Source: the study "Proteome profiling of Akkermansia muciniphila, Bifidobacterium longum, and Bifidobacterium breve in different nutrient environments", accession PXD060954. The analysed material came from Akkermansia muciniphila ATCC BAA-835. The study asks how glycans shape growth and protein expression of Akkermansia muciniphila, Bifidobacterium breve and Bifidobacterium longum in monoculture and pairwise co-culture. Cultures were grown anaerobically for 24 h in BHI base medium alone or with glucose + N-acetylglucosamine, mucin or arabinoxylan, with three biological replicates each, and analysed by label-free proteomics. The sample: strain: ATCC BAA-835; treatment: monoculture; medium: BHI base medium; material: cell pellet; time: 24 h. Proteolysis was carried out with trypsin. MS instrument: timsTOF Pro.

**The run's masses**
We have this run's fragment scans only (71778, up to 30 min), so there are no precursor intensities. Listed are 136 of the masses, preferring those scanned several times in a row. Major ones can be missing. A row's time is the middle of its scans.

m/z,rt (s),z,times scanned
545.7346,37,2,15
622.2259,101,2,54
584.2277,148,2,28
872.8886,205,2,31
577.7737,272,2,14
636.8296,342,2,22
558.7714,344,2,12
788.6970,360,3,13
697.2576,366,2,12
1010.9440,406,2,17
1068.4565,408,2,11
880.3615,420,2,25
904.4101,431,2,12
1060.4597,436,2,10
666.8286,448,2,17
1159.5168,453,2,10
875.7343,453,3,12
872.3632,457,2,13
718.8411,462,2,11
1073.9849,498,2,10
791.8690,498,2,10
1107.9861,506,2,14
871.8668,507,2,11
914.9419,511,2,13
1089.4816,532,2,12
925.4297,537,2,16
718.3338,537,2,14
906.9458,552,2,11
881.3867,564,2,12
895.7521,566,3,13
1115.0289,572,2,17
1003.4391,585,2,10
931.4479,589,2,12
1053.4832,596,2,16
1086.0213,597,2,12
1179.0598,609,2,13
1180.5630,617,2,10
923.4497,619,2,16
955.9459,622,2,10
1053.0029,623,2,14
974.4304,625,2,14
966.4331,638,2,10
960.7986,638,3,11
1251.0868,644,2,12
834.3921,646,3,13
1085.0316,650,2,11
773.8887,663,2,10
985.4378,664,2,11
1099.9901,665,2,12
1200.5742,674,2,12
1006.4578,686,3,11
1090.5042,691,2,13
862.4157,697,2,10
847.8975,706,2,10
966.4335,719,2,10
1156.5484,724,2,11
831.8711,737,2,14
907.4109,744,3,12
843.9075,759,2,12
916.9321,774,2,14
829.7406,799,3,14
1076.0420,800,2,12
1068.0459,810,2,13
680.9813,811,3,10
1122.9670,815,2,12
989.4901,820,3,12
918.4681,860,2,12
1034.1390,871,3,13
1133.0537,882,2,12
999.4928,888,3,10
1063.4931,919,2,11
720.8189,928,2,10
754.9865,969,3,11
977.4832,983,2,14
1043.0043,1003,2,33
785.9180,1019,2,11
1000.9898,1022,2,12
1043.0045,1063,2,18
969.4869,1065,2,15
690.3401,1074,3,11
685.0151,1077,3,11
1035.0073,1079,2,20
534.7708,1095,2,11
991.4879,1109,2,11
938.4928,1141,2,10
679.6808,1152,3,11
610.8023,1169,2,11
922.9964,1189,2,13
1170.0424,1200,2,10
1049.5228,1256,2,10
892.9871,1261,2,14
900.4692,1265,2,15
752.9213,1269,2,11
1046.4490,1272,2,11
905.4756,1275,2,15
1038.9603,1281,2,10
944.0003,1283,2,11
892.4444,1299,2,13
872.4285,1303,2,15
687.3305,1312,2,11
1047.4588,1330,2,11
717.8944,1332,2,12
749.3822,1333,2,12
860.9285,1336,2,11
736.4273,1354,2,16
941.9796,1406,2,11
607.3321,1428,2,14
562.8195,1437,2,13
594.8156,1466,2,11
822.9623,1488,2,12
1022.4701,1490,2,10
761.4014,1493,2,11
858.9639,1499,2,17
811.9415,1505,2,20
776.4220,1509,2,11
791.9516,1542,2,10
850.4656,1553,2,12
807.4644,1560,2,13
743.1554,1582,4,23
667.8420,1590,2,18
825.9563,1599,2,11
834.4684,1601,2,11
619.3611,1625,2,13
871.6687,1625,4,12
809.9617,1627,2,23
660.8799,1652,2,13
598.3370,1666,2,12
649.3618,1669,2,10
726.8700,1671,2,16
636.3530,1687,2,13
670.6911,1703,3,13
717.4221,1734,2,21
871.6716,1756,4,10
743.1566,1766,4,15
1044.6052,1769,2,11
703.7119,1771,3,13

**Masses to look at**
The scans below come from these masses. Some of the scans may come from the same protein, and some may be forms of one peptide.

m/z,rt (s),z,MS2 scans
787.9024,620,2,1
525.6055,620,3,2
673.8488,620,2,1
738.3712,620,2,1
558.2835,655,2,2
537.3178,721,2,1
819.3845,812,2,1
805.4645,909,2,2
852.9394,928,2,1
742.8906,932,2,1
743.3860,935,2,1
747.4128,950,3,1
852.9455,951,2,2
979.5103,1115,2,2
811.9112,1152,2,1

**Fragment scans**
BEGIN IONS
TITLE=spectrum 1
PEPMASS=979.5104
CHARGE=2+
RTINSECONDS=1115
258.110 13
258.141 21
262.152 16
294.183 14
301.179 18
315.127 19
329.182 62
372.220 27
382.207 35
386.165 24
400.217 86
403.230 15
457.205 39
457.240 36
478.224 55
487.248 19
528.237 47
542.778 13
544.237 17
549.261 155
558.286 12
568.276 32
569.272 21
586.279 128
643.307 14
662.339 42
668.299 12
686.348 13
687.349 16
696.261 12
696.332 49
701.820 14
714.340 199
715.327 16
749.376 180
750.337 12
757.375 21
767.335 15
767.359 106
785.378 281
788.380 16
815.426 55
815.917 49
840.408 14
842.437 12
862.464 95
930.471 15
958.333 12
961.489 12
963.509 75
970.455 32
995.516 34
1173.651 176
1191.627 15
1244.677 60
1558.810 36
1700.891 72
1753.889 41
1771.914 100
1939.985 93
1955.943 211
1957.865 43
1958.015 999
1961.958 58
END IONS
Interpretation: SVAAAGEQAPLTLSIADTSR (0.99)
From: PA14 domain-containing protein (Amuc_1020, B2UQW1)
Fragment matches:
258.110: EQ internal
258.141: b3
262.152: y2
315.127: GEQ internal
329.182: b4
382.207: b5-H2O
386.165: AGEQ internal
400.217: b5
457.240: b6
478.224: y4
549.261: y5
558.286: a7
568.276: b7-H2O
586.279: b7
662.339: y6
686.348: a8
696.332: b8-H2O
714.340: b8
749.376: y7
767.359: b9-H2O
785.378: b9
815.426: y16++
842.437: y17-NH3++
862.464: y8
963.509: y9
995.516: b11
1173.651: y11
1191.627: b13-H2O
1244.677: y12
1558.810: y15
1700.891: y17
1753.889: y18-H2O
1771.914: y18
1958.015: parent

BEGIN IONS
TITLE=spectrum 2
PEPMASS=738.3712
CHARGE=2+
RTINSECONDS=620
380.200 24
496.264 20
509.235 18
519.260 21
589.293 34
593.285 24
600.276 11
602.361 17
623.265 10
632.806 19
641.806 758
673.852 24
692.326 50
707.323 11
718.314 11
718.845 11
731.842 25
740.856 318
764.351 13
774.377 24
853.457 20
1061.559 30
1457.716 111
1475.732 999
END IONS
Interpretation: EGLDAHNHSIQVR (0.55); EGLDAHNHSLQVR (0.25)
The I/L forms fit the peaks equally well.
From: Histidinol dehydrogenase (Amuc_1714, B2UMH6), if the peptide is right
Fragment matches under the best match:
602.361: y5
673.852: y12++
853.457: y7
1061.559: y9
1475.732: parent

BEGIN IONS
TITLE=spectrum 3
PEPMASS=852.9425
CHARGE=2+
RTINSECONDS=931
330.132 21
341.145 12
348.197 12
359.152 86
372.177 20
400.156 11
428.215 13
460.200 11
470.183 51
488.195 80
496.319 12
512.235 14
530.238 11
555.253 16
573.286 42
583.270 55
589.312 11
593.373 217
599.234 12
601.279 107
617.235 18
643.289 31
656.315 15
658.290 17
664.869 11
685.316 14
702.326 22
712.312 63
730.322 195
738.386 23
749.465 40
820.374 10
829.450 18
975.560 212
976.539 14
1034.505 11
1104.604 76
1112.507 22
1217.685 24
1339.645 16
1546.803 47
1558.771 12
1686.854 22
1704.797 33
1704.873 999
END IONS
Interpretation: SAAEELEPEGVPHIVK (0.99)
From: Peptidoglycan-binding LysM (Amuc_0657, B2UPV9)
Fragment matches:
341.145: b4-H2O
359.152: b4
372.177: EEL internal
460.200: a5
470.183: b5-H2O
488.195: b5
496.319: y4
573.286: a6
583.270: b6-H2O
593.373: y5
601.279: b6
664.869: y12-H2O++
702.326: a7
712.312: b7-H2O
730.322: b7
738.386: y13++
749.465: y7
975.560: y9
1104.604: y10
1112.507: b11
1217.685: y11
1546.803: y14
1558.771: b15
1704.873: parent

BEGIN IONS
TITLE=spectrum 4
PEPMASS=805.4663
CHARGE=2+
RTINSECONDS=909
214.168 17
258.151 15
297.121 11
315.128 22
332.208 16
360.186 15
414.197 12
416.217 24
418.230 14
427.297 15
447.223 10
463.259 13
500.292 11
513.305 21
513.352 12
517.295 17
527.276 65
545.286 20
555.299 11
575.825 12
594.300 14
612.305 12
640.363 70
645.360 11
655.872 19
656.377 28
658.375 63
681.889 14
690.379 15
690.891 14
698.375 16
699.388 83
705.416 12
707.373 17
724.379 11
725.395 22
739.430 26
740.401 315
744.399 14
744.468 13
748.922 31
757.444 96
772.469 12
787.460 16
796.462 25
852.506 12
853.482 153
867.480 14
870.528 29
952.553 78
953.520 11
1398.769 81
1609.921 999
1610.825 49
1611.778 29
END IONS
Interpretation: LVSGSTLVIPARPGDK (0.99)
From: Peptidoglycan-binding LysM (Amuc_0657, B2UPV9)
Fragment matches:
416.217: y4
517.295: a6
527.276: b6-H2O
545.286: b6
594.300: PARPGD internal
640.363: b7-H2O
655.872: y13++
656.377: y13++ 13C
658.375: b7
690.379: y14-H2O++
699.388: y14++
739.430: b8-H2O
740.401: y7
748.922: y15++
757.444: b8
796.462: parent-H2O++
853.482: y8
870.528: b9
952.553: y9
1609.921: parent

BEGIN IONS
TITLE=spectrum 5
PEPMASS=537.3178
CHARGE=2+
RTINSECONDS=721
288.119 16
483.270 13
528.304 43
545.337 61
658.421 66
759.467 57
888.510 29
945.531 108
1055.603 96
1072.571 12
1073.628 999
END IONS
Interpretation: KGETLSVIAR (0.99)
From: Peptidoglycan-binding LysM (Amuc_0657, B2UPV9)
Fragment matches:
288.119: GET internal
545.337: y5
658.421: y6
759.467: y7
888.510: y8
945.531: y9
1073.628: parent

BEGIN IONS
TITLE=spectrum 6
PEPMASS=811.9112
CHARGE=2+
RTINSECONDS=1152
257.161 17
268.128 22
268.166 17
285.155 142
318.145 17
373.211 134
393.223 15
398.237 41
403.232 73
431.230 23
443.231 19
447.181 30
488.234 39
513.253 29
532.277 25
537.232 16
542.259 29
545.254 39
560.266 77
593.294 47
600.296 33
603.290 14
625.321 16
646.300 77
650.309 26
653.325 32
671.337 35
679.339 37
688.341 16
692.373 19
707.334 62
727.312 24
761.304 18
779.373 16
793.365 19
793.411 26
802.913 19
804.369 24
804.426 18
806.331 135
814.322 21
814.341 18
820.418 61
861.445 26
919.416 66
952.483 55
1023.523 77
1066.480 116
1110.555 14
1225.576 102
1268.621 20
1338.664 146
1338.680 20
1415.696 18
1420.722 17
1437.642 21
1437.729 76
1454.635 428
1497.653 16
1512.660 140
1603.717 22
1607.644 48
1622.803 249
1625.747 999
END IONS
Interpretation: DAVLNSAPYVAEFAR (0.90)
From: Histidinol dehydrogenase (Amuc_1714, B2UMH6) (or a close relative)
Fragment matches:
268.128: b3-H2O
393.223: y3
593.294: y5
600.296: b6
653.325: b7-H2O
671.337: b7
692.373: y6
802.913: parent-H2O++
952.483: y8
1023.523: y9
1110.555: y10
1622.803: parent

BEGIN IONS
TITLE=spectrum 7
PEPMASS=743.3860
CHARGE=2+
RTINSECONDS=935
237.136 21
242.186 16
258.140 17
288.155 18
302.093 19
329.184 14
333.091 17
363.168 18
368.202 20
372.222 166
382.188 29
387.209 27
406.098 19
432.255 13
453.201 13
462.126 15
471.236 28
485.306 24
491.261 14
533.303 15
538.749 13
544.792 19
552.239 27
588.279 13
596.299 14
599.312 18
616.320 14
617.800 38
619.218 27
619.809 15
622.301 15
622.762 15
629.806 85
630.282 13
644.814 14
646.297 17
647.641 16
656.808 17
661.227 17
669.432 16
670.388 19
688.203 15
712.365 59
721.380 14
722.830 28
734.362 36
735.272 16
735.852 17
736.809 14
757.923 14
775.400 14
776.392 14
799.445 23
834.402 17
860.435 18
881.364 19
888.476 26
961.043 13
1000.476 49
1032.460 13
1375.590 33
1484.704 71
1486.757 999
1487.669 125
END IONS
Interpretation: LIC(+57.02)DGEQALIPQK via the M+1 peak (0.50)
From: PA14 domain-containing protein (Amuc_1020, B2UQW1), if the peptide is right
Fragment matches:
258.140: y2-NH3
372.222: y3
387.209: b3
485.306: y4
629.806: y11++
669.432: y6
1000.476: b9

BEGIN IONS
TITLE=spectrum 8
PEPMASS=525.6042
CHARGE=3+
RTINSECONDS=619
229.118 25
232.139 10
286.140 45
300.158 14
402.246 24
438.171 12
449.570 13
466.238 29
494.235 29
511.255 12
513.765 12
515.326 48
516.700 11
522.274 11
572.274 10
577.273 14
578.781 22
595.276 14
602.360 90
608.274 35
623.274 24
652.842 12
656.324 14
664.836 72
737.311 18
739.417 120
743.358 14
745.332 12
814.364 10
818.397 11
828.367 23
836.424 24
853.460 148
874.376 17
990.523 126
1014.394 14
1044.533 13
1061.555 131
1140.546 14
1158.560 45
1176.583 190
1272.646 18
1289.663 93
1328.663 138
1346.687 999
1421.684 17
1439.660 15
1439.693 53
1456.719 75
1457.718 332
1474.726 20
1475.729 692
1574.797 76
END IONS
Interpretation: VEGLDAHNHSIQVR (0.60); VEGLDAHNHSLQVR (0.35)
The I/L forms fit the peaks equally well.
From: Histidinol dehydrogenase (Amuc_1714, B2UMH6)
Fragment matches under the best match:
229.118: b2
286.140: b3
402.246: y3
438.171: DAHN internal
449.570: y12+++
466.238: HSIQ internal
515.326: y4
522.274: y9-H2O++
602.360: y5
664.836: y12-H2O++
739.417: y6
853.460: y7
990.523: y8
1044.533: y9-NH3
1061.555: y9
1158.560: y10-H2O
1176.583: y10
1272.646: y11-NH3
1289.663: y11
1328.663: y12-H2O
1346.687: y12
1457.718: y13-H2O
1475.729: y13
1574.797: parent

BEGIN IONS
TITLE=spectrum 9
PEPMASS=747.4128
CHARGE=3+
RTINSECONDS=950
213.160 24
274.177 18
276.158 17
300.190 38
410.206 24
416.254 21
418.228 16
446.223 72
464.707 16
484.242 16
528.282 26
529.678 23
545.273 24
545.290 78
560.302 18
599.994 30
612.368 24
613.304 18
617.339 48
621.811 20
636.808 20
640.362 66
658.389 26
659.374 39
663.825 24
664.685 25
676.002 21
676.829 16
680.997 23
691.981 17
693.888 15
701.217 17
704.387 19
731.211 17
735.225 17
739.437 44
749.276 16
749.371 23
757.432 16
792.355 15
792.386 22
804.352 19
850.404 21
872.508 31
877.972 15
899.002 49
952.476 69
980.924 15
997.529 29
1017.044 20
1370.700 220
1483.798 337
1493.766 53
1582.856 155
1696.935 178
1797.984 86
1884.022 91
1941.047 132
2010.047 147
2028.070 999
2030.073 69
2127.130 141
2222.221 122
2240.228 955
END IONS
Against scan 4, this peptide measures about 630.30 Da heavier. Shared peaks include scan 4's b6, b7 and b8. Shifted by that mass: that scan's y7 to 1370.700 (y12 here), y8 to 1483.798 (y13 here), y9 to 1582.856 (y14 here).
Interpretation: LVSGSTLVIPARPGDKFEPEK (0.99)
From: Peptidoglycan-binding LysM (Amuc_0657, B2UPV9)
Fragment matches:
213.160: b2
276.158: y2
300.190: b3
484.242: y4-H2O
545.273: PGDKF internal
545.290: b6
640.362: b7-H2O
658.389: b7
739.437: b8-H2O
757.432: b8
899.002: y16++
1370.700: y12
1483.798: y13
1582.856: y14
1884.022: y17
1941.047: y18
2010.047: y19-H2O
2028.070: y19
2127.130: y20
2240.228: parent

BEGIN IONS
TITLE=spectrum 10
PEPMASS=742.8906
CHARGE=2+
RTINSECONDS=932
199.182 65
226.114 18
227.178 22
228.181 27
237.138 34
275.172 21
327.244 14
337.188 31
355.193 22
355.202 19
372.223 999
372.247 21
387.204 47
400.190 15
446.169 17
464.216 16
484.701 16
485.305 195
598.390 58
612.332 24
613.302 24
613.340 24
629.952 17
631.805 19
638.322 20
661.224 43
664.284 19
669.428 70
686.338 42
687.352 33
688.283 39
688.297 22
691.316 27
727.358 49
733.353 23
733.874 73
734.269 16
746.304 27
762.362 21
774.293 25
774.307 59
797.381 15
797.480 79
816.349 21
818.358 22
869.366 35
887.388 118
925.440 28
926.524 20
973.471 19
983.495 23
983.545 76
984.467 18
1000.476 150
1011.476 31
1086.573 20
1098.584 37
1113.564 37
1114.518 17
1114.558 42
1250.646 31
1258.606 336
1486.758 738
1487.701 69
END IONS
Interpretation: LIC(+57.02)DGEQALIPQK (0.99)
From: PA14 domain-containing protein (Amuc_1020, B2UQW1)
Fragment matches:
199.182: a2
227.178: b2
275.172: y2
355.202: y3-NH3
372.223: y3
387.204: b3
446.169: IC(+57.02)DG internal
485.305: y4
598.390: y5
669.428: y6
686.338: y12++
688.297: b6
733.874: parent-H2O++
797.480: y7
816.349: b7
869.366: b8-H2O
887.388: b8
926.524: y8
983.545: y9
1000.476: b9
1098.584: y10
1113.564: b10
1114.558: b10 13C
1258.606: y11

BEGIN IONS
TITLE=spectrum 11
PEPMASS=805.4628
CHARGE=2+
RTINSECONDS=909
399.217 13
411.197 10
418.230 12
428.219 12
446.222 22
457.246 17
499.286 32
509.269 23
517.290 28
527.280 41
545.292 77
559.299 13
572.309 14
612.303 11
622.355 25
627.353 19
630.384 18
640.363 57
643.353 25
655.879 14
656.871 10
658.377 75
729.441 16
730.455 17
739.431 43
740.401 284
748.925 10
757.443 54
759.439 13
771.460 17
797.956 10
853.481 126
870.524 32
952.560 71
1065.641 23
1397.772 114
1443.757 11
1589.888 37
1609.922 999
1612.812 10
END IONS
Same precursor as scan 4 and at about the same time. Recurring here: that scan's b7, b8, b9, y7, y8, y9, y13++ and y15++.
Interpretation: LVSGSTLVIPARPGDK (0.99)
From: Peptidoglycan-binding LysM (Amuc_0657, B2UPV9)
Fragment matches:
527.280: b6-H2O
545.292: b6
572.309: y5
627.353: y12++
630.384: a7
640.363: b7-H2O
643.353: y6
655.879: y13++
658.377: b7
739.431: b8-H2O
740.401: y7
748.925: y15++
757.443: b8
853.481: y8
870.524: b9
952.560: y9
1065.641: y10
1397.772: y14
1609.922: parent

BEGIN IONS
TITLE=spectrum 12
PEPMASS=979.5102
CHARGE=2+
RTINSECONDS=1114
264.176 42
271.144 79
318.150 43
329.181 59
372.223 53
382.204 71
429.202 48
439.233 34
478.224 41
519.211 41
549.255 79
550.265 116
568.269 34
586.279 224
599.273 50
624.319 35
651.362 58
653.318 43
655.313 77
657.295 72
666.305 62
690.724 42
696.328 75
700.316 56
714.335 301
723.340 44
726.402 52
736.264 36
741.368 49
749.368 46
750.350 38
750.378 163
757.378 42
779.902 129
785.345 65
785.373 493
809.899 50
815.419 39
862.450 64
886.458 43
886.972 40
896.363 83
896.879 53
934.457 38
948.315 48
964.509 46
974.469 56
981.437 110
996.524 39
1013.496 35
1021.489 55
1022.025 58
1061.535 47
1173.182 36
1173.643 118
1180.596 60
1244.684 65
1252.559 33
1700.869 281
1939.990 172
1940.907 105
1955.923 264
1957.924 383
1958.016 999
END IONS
The same precursor as scan 1 and at about the same time. Recurring here: that scan's y4, y5, y7, y8, y11, y12, y16++ and y17.
Interpretation: SVAAAGEQAPLTLSIADTSR (0.99)
From: PA14 domain-containing protein (Amuc_1020, B2UQW1)
Fragment matches:
329.181: b4
382.204: b5-H2O
439.233: b6-H2O
478.224: y4
549.255: y5
568.269: b7-H2O
586.279: b7
696.328: b8-H2O
714.335: b8
749.368: y7
757.378: a9
779.902: y15++
785.373: b9
815.419: y16++
862.450: y8
886.458: y18++
1173.643: y11
1244.684: y12
1700.869: y17
1958.016: parent

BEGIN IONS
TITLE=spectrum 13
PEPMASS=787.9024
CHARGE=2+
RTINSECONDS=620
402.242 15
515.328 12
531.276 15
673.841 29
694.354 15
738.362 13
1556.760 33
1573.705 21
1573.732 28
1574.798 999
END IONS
Interpretation: VEGLDAHNHSIQVR (0.55); VEGLDAHNHSLQVR (0.30)
The I/L forms fit the peaks equally well.
From: Histidinol dehydrogenase (Amuc_1714, B2UMH6)
Fragment matches under the best match:
402.242: y3
515.328: y4
531.276: y9++
673.841: y12++
738.362: y13++

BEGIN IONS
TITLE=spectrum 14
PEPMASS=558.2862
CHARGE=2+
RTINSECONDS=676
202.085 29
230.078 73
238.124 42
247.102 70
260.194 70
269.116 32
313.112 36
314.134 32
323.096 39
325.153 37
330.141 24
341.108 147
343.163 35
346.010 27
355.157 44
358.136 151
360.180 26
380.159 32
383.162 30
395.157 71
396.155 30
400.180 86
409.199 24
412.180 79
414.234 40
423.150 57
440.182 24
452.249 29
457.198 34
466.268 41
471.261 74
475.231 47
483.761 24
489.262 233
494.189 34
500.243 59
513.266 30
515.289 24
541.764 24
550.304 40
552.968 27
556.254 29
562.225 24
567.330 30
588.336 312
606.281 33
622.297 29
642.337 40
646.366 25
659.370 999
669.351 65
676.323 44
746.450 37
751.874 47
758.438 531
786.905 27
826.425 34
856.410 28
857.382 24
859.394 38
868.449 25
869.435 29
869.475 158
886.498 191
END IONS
Interpretation: DNQVAVNDLK (0.99)
From: Peptidoglycan-binding LysM (Amuc_0657, B2UPV9)
Fragment matches:
202.085: a2
230.078: b2
260.194: y2
330.141: a3
341.108: b3-NH3
358.136: b3
400.180: AVND internal
440.182: b4-NH3
457.198: b4
471.261: y4-H2O
489.262: y4
588.336: y5
642.337: y6-NH3
659.370: y6
758.438: y7
869.475: y8-NH3
886.498: y8

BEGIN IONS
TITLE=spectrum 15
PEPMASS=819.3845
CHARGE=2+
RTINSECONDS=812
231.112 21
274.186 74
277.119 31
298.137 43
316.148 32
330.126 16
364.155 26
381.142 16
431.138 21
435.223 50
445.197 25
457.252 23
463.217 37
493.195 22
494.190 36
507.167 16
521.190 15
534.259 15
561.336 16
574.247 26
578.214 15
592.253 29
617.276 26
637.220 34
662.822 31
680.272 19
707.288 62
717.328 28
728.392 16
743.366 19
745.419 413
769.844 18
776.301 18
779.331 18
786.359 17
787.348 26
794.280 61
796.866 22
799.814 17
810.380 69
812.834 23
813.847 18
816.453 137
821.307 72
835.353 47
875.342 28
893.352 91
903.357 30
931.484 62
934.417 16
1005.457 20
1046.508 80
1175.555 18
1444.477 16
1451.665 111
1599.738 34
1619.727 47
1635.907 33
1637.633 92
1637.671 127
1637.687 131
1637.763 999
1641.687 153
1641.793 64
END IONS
Interpretation: VSEFEDDAPSSTVVR (0.99)
From: Peptidoglycan-binding LysM (Amuc_0657, B2UPV9)
Fragment matches:
274.186: y2
298.137: b3-H2O
316.148: b3
431.138: EDDA internal
435.223: a4
463.217: b4
493.195: SEFE internal
507.167: FEDD internal
521.190: EFED internal
561.336: y5
574.247: b5-H2O
592.253: b5
707.288: b6
717.328: y13-H2O++
728.392: y7-NH3
745.419: y7
769.844: y14++
810.380: parent-H2O++
816.453: y8
875.342: b8-H2O
893.352: b8
931.484: y9
1046.508: y10
1175.555: y11
1451.665: y13
1637.763: parent

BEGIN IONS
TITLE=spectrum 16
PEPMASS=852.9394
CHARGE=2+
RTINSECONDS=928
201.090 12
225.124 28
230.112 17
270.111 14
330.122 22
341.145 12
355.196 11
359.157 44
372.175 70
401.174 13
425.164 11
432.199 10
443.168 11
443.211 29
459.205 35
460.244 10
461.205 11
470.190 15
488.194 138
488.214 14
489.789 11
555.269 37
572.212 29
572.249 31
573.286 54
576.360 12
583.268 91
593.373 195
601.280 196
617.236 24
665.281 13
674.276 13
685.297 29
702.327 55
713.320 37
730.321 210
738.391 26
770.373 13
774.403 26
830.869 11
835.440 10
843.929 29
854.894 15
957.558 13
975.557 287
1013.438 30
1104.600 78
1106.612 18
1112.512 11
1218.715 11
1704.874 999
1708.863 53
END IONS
Same precursor as scan 3 and at about the same time. Shared peaks include that scan's b5, b6, b7, b11, y5, y9, y10 and y13++.
Interpretation: SAAEELEPEGVPHIVK (0.90)
From: Peptidoglycan-binding LysM (Amuc_0657, B2UPV9)
Fragment matches:
230.112: b3
341.145: b4-H2O
359.157: b4
372.175: EEL internal
443.211: AEEL internal
470.190: b5-H2O
488.194: b5
573.286: a6
583.268: b6-H2O
593.373: y5
601.280: b6
702.327: a7
730.321: b7
738.391: y13++
843.929: parent-H2O++
957.558: y9-H2O
975.557: y9
1013.438: b10
1104.600: y10
1112.512: b11
1704.874: parent

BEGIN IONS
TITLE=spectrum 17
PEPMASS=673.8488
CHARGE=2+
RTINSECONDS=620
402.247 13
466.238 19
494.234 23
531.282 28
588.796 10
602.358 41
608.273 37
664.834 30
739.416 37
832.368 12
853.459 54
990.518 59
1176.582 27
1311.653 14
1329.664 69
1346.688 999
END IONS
Interpretation: GLDAHNHSIQVR (0.65); GLDAHNHSLQVR (0.30)
The I/L forms fit the peaks equally well.
From: Histidinol dehydrogenase (Amuc_1714, B2UMH6)
Fragment matches under the best match:
402.247: y3
466.238: a5
494.234: b5
531.282: y9++
588.796: y10++
602.358: y5
608.273: b6
664.834: parent-H2O++
739.416: y6
832.368: b8
853.459: y7
990.518: y8
1176.582: y10
1346.688: parent

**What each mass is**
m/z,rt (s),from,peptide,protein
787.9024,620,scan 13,VEGLDAHNHSIQVR (I or L uncertain),Histidinol dehydrogenase (B2UMH6)
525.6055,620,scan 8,VEGLDAHNHSIQVR (I or L uncertain),Histidinol dehydrogenase (B2UMH6)
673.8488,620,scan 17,GLDAHNHSIQVR (I or L uncertain),Histidinol dehydrogenase (B2UMH6)
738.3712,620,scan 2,EGLDAHNHSIQVR (uncertain),"Histidinol dehydrogenase (B2UMH6), if the peptide is right"
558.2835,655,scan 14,DNQVAVNDLK,Peptidoglycan-binding LysM (B2UPV9)
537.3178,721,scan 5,KGETLSVIAR,Peptidoglycan-binding LysM (B2UPV9)
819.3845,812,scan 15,VSEFEDDAPSSTVVR,Peptidoglycan-binding LysM (B2UPV9)
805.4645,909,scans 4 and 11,LVSGSTLVIPARPGDK,Peptidoglycan-binding LysM (B2UPV9)
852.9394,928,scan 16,SAAEELEPEGVPHIVK,Peptidoglycan-binding LysM (B2UPV9)
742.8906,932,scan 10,LIC(+57.02)DGEQALIPQK,PA14 domain-containing protein (B2UQW1)
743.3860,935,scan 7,LIC(+57.02)DGEQALIPQK via the M+1 peak (only a guess),"PA14 domain-containing protein (B2UQW1), if the peptide is right"
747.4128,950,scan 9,LVSGSTLVIPARPGDKFEPEK,Peptidoglycan-binding LysM (B2UPV9)
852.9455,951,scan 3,SAAEELEPEGVPHIVK,Peptidoglycan-binding LysM (B2UPV9)
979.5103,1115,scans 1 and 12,SVAAAGEQAPLTLSIADTSR,PA14 domain-containing protein (B2UQW1)
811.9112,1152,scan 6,DAVLNSAPYVAEFAR,Histidinol dehydrogenase (B2UMH6) (or a close relative)

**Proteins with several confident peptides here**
- Scans 1, 10 and 12: 2 peptides of PA14 domain-containing protein (Amuc_1020, B2UQW1). These scans cover residues 15-27 and 407-426 of its 546 residues. Scan 7 may belong here too.
- Scans 3, 4, 5, 9, 11, 14, 15 and 16: 6 peptides of Peptidoglycan-binding LysM (Amuc_0657, B2UPV9). These scans cover residues 36-50, 168-177 and 186-232 of its 266 residues.
- Scans 6, 8, 13 and 17: 3 peptides of Histidinol dehydrogenase (Amuc_1714, B2UMH6). These scans cover residues 398-426 of its 432 residues. 1 of the peptides could also come from a close relative. Scan 2 may belong here too.